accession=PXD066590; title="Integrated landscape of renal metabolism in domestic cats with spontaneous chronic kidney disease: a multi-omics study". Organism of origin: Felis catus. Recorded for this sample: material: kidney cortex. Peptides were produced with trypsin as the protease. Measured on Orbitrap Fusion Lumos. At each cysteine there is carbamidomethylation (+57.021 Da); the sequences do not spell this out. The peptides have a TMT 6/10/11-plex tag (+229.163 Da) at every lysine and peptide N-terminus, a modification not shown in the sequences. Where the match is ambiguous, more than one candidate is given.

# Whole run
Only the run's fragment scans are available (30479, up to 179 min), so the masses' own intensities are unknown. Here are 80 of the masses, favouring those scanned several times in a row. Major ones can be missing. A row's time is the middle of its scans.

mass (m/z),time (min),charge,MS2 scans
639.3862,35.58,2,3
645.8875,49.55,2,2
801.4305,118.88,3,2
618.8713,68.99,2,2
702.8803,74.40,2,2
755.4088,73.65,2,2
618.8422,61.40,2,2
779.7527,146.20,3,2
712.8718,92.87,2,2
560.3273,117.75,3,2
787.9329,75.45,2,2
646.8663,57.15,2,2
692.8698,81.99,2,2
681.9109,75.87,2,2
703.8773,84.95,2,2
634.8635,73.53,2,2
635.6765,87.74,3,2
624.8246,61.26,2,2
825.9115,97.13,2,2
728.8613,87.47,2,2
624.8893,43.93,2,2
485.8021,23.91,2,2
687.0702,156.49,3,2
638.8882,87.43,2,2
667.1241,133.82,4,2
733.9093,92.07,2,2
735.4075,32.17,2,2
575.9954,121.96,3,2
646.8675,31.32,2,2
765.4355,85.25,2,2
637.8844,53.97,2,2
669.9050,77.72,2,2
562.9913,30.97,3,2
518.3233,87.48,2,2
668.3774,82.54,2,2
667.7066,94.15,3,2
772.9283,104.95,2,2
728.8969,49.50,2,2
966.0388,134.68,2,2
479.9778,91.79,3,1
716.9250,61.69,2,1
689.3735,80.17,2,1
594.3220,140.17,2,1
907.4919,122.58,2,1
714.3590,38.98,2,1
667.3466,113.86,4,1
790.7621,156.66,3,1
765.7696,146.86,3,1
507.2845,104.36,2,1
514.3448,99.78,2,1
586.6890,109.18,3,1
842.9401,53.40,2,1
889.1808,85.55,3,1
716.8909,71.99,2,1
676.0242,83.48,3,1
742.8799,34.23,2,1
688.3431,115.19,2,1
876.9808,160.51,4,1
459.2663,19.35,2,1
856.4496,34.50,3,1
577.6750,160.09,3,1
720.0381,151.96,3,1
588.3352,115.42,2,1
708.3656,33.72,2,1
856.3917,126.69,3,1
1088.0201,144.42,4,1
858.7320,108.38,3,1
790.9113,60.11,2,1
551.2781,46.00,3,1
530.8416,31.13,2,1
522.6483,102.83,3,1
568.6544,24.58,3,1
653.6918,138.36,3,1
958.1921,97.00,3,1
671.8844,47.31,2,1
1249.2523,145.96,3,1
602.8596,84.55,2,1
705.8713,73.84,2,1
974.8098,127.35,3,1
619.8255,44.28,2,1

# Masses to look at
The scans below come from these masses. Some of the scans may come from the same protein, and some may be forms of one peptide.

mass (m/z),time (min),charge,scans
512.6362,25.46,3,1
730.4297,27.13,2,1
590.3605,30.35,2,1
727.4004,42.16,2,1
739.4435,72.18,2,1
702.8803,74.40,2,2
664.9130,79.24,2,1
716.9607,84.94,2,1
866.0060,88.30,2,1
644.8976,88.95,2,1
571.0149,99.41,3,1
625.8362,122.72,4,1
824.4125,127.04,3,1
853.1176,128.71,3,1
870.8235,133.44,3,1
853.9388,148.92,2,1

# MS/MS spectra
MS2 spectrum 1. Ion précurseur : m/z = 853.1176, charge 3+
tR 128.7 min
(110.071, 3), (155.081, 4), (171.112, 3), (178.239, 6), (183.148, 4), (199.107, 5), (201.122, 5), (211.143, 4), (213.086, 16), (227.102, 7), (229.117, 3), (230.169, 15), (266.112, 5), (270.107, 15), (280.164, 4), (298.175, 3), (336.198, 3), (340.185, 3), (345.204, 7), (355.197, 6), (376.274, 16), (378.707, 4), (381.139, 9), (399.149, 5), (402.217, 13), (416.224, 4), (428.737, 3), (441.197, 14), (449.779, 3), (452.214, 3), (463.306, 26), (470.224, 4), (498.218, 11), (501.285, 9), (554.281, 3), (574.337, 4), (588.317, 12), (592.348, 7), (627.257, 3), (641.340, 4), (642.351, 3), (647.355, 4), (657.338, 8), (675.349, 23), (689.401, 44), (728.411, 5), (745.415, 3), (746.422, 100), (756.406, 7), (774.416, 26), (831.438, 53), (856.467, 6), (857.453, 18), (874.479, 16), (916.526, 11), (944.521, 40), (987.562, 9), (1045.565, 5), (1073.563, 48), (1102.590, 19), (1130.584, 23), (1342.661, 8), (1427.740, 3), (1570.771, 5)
Likeliest peptide: GDVSSVGLEGPDIDLQGPESK
Match probability: 99%
Protein: PDZ domain-containing protein (AHNAK, A0ABI8ARC1)
Matched peaks:
y(1): 376.27
y(2): 463.31
y(3): 592.35
y(4): 689.40
y(4)++: 345.20
y(5): 746.42
y(6): 874.48
y(7): 987.56
y(8): 1102.59
y(11): 1427.74
b(2): 402.22
b(3): 501.29
b(4): 588.32
b(5): 675.35
b(6): 774.42
b(7): 831.44
b(8): 944.52
b(9): 1073.56
b(10): 1130.58
b(12): 1342.66
b(14): 1570.77
y(3)-H2O: 574.34
y(4)-H2O++: 336.20
y(5)-H2O: 728.41
y(6)-H2O: 856.47
y(6)-NH3: 857.45
y(6)-H2O++: 428.74
b(5)-H2O: 657.34
b(6)-H2O: 756.41
a(5): 647.36
a(8): 916.53
a(9): 1045.57
GP internal: 155.08
GL internal: 171.11
PE-CO internal: 199.11
DI-CO internal: 201.12
PD internal: 213.09
PE internal: 227.10
DI internal: 229.12
GPD internal: 270.11
EGPD internal: 399.15
PDID internal: 441.20
PDIDL internal: 554.28
whole tag: 230.17

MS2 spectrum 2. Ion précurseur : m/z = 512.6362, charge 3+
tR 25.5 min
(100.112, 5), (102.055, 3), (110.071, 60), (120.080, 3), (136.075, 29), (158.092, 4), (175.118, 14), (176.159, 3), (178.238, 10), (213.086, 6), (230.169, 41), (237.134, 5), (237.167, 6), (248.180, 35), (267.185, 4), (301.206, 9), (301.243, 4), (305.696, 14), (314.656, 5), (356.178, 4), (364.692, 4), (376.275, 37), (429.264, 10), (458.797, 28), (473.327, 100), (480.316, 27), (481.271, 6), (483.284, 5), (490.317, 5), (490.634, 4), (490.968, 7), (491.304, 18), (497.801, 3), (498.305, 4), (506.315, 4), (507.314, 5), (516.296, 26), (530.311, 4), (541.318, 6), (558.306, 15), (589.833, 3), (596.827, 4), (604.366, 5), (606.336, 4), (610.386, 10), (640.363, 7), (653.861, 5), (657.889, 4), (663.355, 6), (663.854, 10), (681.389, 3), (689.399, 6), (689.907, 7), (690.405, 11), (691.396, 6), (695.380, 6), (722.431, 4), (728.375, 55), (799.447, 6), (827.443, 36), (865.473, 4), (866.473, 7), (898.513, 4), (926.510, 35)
Likeliest peptide: ATNPDVVHPK
Match probability: 99%
Protein: Oxidation resistance protein 1 (OXR1, A0ABI7WIA0)
Matched peaks:
y(1): 376.28
y(2): 473.33
y(2)++: 237.17
y(3): 610.39
y(3)++: 305.70
b(1): 301.21
b(3): 516.30
b(5): 728.38
b(6): 827.44
b(7): 926.51
a(6): 799.45
a(7): 898.51
PD internal: 213.09
VH internal: 237.13
immonium H: 110.07
whole tag: 230.17

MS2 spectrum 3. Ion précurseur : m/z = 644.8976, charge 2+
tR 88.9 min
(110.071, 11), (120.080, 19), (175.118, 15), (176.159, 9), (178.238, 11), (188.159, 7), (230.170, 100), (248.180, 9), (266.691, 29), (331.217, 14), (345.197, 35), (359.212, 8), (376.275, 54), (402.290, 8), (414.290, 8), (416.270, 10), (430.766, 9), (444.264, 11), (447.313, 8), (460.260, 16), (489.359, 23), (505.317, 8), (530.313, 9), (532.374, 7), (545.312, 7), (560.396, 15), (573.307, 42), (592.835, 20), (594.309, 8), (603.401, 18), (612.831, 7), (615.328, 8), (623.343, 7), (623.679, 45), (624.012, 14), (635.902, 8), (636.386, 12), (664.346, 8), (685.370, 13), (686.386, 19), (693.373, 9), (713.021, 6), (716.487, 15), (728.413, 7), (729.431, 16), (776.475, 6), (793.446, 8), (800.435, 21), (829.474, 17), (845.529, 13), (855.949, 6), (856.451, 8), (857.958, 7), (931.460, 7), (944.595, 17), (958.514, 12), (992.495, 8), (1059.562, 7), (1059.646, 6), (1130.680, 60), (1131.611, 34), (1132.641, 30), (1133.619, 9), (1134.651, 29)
Likeliest peptide: DIDLNLK
Match probability: 30%
Could also be: DLDINLK (confidence 30%); DLDLNLK (confidence 30%)
I/L variants: identical fragment masses.
Protein: PDZ domain-containing protein (AHNAK, A0ABI8ARC1)
Matched peaks under the best match:
y(1): 376.28
y(2): 489.36
y(3): 603.40
y(4): 716.49
y(6): 944.60
b(1): 345.20
b(3): 573.31
b(4): 686.39
b(5): 800.44
a(3): 545.31
parent-NH3++: 636.39
whole tag: 230.17

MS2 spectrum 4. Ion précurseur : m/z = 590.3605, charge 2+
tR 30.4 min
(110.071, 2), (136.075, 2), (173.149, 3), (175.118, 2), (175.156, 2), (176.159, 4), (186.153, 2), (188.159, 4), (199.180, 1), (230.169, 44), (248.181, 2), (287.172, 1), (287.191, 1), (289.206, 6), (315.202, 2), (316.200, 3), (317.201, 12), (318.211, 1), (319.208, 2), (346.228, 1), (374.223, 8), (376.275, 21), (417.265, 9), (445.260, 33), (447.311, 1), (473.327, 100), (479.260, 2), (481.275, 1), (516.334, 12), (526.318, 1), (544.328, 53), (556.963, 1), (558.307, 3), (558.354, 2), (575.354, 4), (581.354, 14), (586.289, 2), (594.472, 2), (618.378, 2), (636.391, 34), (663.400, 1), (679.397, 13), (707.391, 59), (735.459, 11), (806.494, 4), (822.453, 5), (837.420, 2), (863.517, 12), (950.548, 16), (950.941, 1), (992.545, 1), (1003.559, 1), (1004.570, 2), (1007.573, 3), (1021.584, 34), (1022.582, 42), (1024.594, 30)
Likeliest peptide: SGAVYPK
Match probability: 99%
Protein: Aldose 1-epimerase (GALM, A0ABI7YSR3)
Matched peaks:
y(1): 376.28
y(2): 473.33
y(3): 636.39
y(4): 735.46
y(5): 806.49
y(6): 863.52
b(1): 317.20
b(2): 374.22
b(3): 445.26
b(4): 544.33
b(5): 707.39
y(3)-H2O: 618.38
b(4)-H2O: 526.32
a(1): 289.21
a(2): 346.23
a(3): 417.27
a(4): 516.33
a(5): 679.40
parent-H2O++: 581.35
immonium Y: 136.08
whole tag: 230.17

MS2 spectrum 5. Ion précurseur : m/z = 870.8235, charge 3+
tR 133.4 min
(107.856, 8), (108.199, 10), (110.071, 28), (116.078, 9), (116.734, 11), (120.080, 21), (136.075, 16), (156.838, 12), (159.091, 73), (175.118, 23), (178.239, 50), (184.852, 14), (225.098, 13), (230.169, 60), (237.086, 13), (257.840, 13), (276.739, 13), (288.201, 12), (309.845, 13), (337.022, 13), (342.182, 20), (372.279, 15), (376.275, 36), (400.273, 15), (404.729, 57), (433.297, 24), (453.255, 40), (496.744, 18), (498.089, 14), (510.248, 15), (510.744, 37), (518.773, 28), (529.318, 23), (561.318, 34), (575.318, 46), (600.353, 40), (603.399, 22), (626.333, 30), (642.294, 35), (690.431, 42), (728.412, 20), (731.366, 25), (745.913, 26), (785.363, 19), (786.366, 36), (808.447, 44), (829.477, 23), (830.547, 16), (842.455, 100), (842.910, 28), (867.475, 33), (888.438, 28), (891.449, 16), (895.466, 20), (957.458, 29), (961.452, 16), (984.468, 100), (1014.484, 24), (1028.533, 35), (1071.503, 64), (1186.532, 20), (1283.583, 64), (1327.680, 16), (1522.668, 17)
Likeliest peptide: AVAHAEPMIILDSETISGIGK
Match probability: 99%
Protein: DUF4592 domain-containing protein (CRACD, A0ABI7VY43)
Matched peaks:
y(1): 376.28
y(2): 433.30
y(4): 603.40
y(5): 690.43
b(2): 400.27
b(6): 808.45
b(6)++: 404.73
b(7)++: 453.26
b(8)++: 518.77
b(9)++: 575.32
b(12)++: 745.91
b(15)-H2O++: 895.47
a(2): 372.28
PMI internal: 342.18
immonium H: 110.07
whole tag: 230.17

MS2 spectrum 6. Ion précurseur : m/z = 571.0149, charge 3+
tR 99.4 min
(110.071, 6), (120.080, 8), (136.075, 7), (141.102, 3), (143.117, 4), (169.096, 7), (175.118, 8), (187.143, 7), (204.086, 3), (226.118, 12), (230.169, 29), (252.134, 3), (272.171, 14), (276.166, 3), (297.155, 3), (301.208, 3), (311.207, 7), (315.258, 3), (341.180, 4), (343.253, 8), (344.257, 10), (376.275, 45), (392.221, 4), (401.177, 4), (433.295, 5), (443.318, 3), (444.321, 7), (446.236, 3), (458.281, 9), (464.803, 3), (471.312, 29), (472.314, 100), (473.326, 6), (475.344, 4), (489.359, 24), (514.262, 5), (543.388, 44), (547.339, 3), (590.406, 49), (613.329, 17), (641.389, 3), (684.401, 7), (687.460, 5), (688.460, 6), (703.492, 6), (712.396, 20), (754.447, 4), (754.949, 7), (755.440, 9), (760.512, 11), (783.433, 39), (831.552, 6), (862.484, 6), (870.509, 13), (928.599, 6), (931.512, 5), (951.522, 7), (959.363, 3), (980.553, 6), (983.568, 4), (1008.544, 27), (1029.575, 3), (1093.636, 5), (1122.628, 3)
Likeliest peptide: not identified

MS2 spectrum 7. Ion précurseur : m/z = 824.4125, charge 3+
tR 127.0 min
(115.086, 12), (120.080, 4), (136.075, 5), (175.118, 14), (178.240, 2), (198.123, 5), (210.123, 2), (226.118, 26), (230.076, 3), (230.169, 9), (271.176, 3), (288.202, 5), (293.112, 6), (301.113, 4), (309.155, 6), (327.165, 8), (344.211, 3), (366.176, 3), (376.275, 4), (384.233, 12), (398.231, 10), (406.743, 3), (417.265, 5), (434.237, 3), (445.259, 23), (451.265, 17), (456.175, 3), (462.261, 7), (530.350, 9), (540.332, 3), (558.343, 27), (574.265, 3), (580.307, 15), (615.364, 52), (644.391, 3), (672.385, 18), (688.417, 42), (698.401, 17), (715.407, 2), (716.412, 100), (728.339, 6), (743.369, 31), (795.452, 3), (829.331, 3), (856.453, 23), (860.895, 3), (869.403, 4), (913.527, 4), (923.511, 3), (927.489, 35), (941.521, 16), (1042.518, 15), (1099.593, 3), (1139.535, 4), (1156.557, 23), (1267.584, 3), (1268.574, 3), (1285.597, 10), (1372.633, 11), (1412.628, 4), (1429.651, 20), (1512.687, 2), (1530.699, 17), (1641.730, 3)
Likeliest peptide: GGTLGTPQTGSENDALYEYLR
Match probability: 99%
Protein: C-type lectin domain family 3 member B (CLEC3B, A0ABI8ARZ4)
Matched peaks:
y(1): 175.12
y(2): 288.20
y(3): 451.27
y(4): 580.31
y(5): 743.37
y(6): 856.45
y(7): 927.49
y(8): 1042.52
y(9): 1156.56
y(10): 1285.60
y(11): 1372.63
y(12): 1429.65
y(13): 1530.70
b(2): 344.21
b(3): 445.26
b(4): 558.34
b(5): 615.36
b(6): 716.41
b(8): 941.52
b(10): 1099.59
y(2)-NH3: 271.18
y(3)-NH3: 434.24
y(9)-NH3: 1139.54
y(10)-H2O: 1267.58
y(10)-NH3: 1268.57
y(12)-NH3: 1412.63
y(13)-H2O: 1512.69
y(14)-NH3: 1641.73
y(15)-H2O++: 869.40
b(4)-H2O: 540.33
b(6)-H2O: 698.40
b(7)-H2O: 795.45
b(8)-H2O: 923.51
a(3): 417.27
a(4): 530.35
a(6): 688.42
a(8): 913.53
PQ-CO internal: 198.12
PQ internal: 226.12
ND internal: 230.08
YE internal: 293.11
NDA internal: 301.11
TPQ-H2O internal: 309.16
TPQ internal: 327.17
YEY internal: 456.18
immonium Y: 136.08
whole tag: 230.17

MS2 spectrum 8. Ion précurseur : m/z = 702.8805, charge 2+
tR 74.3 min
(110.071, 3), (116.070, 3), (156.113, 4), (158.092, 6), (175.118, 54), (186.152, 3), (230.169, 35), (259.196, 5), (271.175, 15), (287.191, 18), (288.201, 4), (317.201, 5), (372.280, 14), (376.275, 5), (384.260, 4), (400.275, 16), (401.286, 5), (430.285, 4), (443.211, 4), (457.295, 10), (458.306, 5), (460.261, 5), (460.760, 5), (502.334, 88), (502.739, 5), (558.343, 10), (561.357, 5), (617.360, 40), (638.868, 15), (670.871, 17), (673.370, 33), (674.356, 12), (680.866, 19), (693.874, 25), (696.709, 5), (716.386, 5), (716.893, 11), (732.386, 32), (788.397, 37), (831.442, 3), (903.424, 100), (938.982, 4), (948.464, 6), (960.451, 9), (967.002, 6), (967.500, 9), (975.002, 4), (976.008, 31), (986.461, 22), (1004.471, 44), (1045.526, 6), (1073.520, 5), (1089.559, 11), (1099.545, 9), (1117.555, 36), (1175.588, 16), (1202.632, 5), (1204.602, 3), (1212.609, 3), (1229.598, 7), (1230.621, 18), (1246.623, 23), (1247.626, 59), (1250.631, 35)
Likeliest peptide: GLGTDDDTLIR
Match probability: 99%
Protein: Annexin (ANXA5, A0ABI7ZFW7)
Matched peaks:
y(1): 175.12
y(2): 288.20
y(3): 401.29
y(4): 502.33
y(5): 617.36
y(6): 732.39
y(8): 948.46
b(1): 287.19
b(2): 400.28
b(3): 457.30
b(4): 558.34
b(5): 673.37
b(6): 788.40
b(7): 903.42
b(8): 1004.47
b(9): 1117.56
y(1)-NH3: 158.09
y(2)-NH3: 271.18
y(3)-NH3: 384.26
b(8)-H2O: 986.46
b(9)-H2O: 1099.55
a(1): 259.20
a(2): 372.28
a(9): 1089.56
parent-H2O++: 693.87
whole tag: 230.17

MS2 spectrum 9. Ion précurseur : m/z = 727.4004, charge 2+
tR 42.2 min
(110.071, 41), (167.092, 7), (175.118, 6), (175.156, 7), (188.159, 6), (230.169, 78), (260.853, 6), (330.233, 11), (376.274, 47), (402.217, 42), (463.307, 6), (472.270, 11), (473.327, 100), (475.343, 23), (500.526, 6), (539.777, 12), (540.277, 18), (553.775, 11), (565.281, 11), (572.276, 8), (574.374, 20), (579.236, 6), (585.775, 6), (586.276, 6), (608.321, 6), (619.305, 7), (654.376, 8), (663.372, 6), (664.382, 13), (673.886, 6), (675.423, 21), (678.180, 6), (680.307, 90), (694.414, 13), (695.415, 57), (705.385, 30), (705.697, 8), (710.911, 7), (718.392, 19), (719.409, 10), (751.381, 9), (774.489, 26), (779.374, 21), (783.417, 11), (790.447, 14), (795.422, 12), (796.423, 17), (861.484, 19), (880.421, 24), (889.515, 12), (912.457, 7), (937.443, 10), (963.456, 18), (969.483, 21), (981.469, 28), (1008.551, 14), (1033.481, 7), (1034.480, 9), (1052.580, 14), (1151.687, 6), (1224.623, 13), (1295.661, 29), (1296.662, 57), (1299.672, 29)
Likeliest peptide: GDYDVTTPK
Match probability: 99%
Protein: PDZ domain-containing protein (AHNAK, A0ABI8ARC1)
Matched peaks:
y(1): 376.27
y(2): 473.33
y(3): 574.37
y(4): 675.42
y(5): 774.49
y(6): 889.52
y(7): 1052.58
b(2): 402.22
b(3): 565.28
b(4): 680.31
b(5): 779.37
b(6): 880.42
b(7): 981.47
b(7)-H2O: 963.46
a(5): 751.38
parent-H2O++: 718.39
whole tag: 230.17

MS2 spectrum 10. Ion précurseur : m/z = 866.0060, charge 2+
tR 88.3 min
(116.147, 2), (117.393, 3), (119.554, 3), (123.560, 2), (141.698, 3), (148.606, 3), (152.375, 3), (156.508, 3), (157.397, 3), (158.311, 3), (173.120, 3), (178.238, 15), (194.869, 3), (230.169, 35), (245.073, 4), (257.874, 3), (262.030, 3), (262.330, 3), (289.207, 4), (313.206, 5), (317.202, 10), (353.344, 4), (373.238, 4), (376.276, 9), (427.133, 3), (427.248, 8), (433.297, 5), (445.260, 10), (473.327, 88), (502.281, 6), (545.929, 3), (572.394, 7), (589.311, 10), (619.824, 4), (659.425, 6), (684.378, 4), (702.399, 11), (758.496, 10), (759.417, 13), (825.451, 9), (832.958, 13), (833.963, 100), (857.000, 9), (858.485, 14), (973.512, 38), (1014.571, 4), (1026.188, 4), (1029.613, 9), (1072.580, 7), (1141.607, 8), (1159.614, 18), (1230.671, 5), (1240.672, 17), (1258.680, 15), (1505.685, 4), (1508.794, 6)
Likeliest peptide: SQGSIGVDVSVPK
Match probability: 99%
Protein: PDZ domain-containing protein (AHNAK, A0ABI8ARC1)
Matched peaks:
y(1): 376.28
y(2): 473.33
y(3): 572.39
y(4): 659.43
y(5): 758.50
y(8): 1029.61
b(1): 317.20
b(2): 445.26
b(3): 502.28
b(4): 589.31
b(5): 702.40
b(6): 759.42
b(7): 858.49
b(8): 973.51
b(9): 1072.58
b(10): 1159.61
b(11): 1258.68
b(2)-H2O: 427.25
b(10)-H2O: 1141.61
b(11)-H2O: 1240.67
a(1): 289.21
parent-H2O++: 857.00
whole tag: 230.17

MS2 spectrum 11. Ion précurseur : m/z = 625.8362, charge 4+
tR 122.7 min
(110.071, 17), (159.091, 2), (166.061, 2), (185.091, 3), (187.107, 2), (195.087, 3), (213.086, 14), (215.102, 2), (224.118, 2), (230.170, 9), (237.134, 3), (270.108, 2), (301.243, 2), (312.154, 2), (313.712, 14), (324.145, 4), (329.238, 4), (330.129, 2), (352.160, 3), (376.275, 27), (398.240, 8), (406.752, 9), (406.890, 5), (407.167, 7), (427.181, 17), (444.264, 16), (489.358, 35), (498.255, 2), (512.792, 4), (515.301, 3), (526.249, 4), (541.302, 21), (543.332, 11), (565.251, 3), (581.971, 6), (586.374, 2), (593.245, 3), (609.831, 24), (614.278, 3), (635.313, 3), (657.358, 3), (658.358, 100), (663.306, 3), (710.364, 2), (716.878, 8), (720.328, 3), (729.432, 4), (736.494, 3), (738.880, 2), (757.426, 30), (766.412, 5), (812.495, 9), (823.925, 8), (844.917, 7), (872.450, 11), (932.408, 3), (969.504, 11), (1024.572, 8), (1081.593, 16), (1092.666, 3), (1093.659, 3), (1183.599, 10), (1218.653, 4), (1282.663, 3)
Likeliest peptide: VDVDVPDVDVHGPDWHLK
Match probability: 99%
Protein: PDZ domain-containing protein (AHNAK, A0ABI8ARC1)
Matched peaks:
y(1): 376.28
y(2): 489.36
y(3)++: 313.71
y(4): 812.50
y(4)++: 406.75
y(6): 1024.57
y(6)++: 512.79
y(7): 1081.59
y(7)++: 541.30
y(8): 1218.65
y(8)++: 609.83
y(8)+++: 406.89
y(10)++: 716.88
y(11)++: 766.41
y(12)++: 823.93
y(13)++: 872.45
y(13)+++: 581.97
b(1): 329.24
b(2): 444.26
b(3): 543.33
b(4): 658.36
b(5): 757.43
b(7): 969.50
b(9): 1183.60
b(10): 1282.66
b(11)++: 710.36
b(12)++: 738.88
b(14)++: 844.92
y(4)-NH3++: 398.24
a(1): 301.24
a(5): 729.43
PD-CO internal: 185.09
DV-CO internal: 187.11
HG internal: 195.09
PD internal: 213.09
DV internal: 215.10
VH internal: 237.13
GPD internal: 270.11
DVP internal: 312.15
WH internal: 324.15
DVD internal: 330.13
DVH internal: 352.16
HGPD internal: 407.17
DVPD internal: 427.18
PDVDV internal: 526.25
PDVDVH internal: 663.31
immonium H: 110.07
immonium W: 159.09
whole tag: 230.17

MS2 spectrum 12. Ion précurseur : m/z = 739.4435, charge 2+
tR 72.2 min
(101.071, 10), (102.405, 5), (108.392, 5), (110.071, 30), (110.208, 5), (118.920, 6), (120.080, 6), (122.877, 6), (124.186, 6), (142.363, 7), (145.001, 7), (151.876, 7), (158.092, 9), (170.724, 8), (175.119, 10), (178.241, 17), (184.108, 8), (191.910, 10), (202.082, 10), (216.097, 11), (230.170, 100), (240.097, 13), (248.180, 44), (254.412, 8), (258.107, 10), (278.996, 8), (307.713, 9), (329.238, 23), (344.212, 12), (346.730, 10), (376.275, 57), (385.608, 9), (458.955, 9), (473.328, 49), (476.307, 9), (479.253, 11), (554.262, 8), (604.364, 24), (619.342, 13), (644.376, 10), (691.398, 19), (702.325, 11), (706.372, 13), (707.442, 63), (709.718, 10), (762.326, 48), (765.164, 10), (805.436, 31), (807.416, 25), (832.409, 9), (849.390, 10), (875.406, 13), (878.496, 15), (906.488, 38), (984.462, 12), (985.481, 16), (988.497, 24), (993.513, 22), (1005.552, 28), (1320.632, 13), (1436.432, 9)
Likeliest peptide: GGNTFTVVPK
Match probability: 99%
Protein: Anaphase-promoting complex subunit 2 (TMEM210, A0ABI8AL07)
Matched peaks:
y(1): 376.28
y(2): 473.33
b(2): 344.21
b(5): 706.37
b(6): 807.42
b(7): 906.49
b(8): 1005.55
a(7): 878.50
immonium F: 120.08
whole tag: 230.17

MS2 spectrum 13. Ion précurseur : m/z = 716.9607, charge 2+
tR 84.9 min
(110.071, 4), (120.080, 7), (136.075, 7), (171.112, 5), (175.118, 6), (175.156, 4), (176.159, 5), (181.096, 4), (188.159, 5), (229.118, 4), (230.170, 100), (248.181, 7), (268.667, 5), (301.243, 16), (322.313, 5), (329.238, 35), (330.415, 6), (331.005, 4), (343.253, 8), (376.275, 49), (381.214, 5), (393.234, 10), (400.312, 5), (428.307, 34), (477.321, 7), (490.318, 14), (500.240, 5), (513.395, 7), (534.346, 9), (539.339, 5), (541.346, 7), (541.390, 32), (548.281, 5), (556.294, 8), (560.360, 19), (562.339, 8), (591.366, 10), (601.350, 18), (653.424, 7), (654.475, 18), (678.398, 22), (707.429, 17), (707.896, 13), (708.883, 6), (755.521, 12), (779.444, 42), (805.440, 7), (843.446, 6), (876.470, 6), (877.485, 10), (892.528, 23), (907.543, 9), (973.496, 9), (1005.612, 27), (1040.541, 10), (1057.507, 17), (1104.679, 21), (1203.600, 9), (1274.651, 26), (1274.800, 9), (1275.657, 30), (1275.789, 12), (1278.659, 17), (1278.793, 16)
Likeliest peptide: VVLITSGGTK
Match probability: 99%
Protein: DNA/pantothenate metabolism flavoprotein C-terminal domain-containing protein (PPCS, A0ABI8ABK9)
Matched peaks:
y(1): 376.28
y(2): 477.32
y(3): 534.35
y(4): 591.37
y(5): 678.40
y(6): 779.44
y(7): 892.53
y(8): 1005.61
y(9): 1104.68
b(1): 329.24
b(2): 428.31
b(3): 541.39
b(4): 654.48
b(5): 755.52
a(1): 301.24
a(2): 400.31
a(3): 513.40
whole tag: 230.17

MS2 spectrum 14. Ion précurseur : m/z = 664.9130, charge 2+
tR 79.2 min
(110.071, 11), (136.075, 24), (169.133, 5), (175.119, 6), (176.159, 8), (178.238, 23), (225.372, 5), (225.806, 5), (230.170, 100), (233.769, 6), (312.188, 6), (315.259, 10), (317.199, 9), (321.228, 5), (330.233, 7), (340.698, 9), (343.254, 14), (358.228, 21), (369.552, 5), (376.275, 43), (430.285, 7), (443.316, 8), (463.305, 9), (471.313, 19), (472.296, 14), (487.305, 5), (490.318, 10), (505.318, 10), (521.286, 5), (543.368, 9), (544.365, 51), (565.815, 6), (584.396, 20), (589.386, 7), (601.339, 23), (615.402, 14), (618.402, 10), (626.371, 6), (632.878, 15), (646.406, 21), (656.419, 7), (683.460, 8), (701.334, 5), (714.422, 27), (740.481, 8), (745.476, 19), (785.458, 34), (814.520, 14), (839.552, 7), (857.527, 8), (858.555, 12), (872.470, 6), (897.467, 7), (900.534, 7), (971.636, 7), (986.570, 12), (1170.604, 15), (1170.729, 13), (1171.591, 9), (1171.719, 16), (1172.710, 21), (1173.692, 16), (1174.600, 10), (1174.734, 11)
Likeliest peptide: IEELAPAK
Match probability: 99%
Protein: SAP domain-containing protein (ACIN1, A0ABI7XFZ2)
Matched peaks:
y(1): 376.28
y(3): 544.37
y(4): 615.40
y(6): 857.53
y(7): 986.57
b(1): 343.25
b(2): 472.30
b(3): 601.34
b(4): 714.42
b(5): 785.46
y(2)-NH3: 430.29
a(1): 315.26
whole tag: 230.17
Apparently also in the isolation window: QLIVGVNK (2+, m/z 664.94): b(2) 471.31, y(2) 490.32, b(3) 584.40, y(3) 589.39, y(4) 646.41, b(4) 683.46, b(5) 740.48, y(5) 745.48, b(6) 839.55, y(6) 858.56

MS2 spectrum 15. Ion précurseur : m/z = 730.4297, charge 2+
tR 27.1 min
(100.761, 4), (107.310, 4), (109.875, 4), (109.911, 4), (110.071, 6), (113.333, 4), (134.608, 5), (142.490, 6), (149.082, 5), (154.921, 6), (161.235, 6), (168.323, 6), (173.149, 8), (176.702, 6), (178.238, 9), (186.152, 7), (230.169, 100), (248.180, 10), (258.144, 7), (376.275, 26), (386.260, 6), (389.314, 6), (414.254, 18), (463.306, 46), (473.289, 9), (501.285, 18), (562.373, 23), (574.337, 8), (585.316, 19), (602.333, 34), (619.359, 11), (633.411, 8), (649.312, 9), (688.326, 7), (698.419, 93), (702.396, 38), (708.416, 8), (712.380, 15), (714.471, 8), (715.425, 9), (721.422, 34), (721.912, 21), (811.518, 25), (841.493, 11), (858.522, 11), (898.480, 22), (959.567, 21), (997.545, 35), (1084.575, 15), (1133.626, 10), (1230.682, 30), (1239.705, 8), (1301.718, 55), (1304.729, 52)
Likeliest peptide: PSSTQPAVSK
Match probability: 99%
Protein: NADH dehydrogenase [ubiquinone] iron-sulfur protein 7, mitochondrial (NDUFS7, A0ABI8A0B3)
Matched peaks:
y(1): 376.28
y(2): 463.31
y(3): 562.37
y(4): 633.41
y(6): 858.52
y(7): 959.57
y(9): 1133.63
b(2): 414.25
b(3): 501.29
b(4): 602.33
b(7): 898.48
b(8): 997.55
b(9): 1084.58
y(6)-NH3: 841.49
b(5)-H2O: 712.38
a(2): 386.26
a(3): 473.29
a(4): 574.34
parent-H2O++: 721.42
parent-NH3++: 721.91
AVS internal: 258.14
whole tag: 230.17

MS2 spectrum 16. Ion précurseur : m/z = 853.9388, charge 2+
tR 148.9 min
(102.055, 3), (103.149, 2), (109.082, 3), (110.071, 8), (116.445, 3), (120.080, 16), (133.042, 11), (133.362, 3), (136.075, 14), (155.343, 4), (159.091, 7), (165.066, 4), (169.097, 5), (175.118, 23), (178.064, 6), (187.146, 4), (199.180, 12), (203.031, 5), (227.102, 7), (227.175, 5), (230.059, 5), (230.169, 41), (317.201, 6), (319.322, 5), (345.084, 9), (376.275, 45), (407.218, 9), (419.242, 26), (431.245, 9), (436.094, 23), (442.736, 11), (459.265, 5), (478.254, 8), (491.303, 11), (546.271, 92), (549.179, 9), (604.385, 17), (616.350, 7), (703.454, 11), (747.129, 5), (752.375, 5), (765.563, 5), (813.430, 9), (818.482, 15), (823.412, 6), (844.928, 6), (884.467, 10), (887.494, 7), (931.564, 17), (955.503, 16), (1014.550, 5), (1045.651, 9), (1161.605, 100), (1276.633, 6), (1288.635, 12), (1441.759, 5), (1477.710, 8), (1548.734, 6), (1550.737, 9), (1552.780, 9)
Likeliest peptide: SNDPVAAAFADMLR
Match probability: 99%
Protein: Tropomodulin 3 (TMOD3, A0ABI7ZNA3)
Matched peaks:
y(1): 175.12
y(3): 419.24
y(6): 752.38
y(7): 823.41
y(11): 1161.61
y(12): 1276.63
b(1): 317.20
b(2): 431.25
b(3): 546.27
b(6): 813.43
b(7): 884.47
b(8): 955.50
b(11): 1288.64
parent-H2O++: 844.93
immonium F: 120.08
whole tag: 230.17

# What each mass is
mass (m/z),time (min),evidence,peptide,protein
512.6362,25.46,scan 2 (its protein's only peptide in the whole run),ATNPDVVHPK,OXR1 (rests on one peptide)
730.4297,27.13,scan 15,PSSTQPAVSK,NDUFS7
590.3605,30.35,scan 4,SGAVYPK,GALM
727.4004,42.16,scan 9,GDYDVTTPK,AHNAK
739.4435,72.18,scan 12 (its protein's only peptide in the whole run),GGNTFTVVPK,TMEM210 (rests on one peptide)
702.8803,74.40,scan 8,GLGTDDDTLIR,ANXA5
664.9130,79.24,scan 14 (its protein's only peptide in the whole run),IEELAPAK,ACIN1 (rests on one peptide)
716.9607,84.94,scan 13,VVLITSGGTK,PPCS
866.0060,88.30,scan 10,SQGSIGVDVSVPK,AHNAK
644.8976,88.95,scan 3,DIDLNLK (I or L uncertain),AHNAK
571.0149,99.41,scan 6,unlabelled,-
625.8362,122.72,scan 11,VDVDVPDVDVHGPDWHLK,AHNAK
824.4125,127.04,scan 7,GGTLGTPQTGSENDALYEYLR,CLEC3B
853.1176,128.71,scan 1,GDVSSVGLEGPDIDLQGPESK,AHNAK
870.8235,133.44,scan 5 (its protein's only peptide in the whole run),AVAHAEPMIILDSETISGIGK,CRACD (rests on one peptide)
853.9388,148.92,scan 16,SNDPVAAAFADMLR,TMOD3

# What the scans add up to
- Scans 1, 3, 9, 10 and 11: 5 peptides of PDZ domain-containing protein (AHNAK, A0ABI8ARC1). These scans cover residues 397-409, 1465-1473, 2863-2880, 3082-3088 and 5069-5089 of its 5751 residues.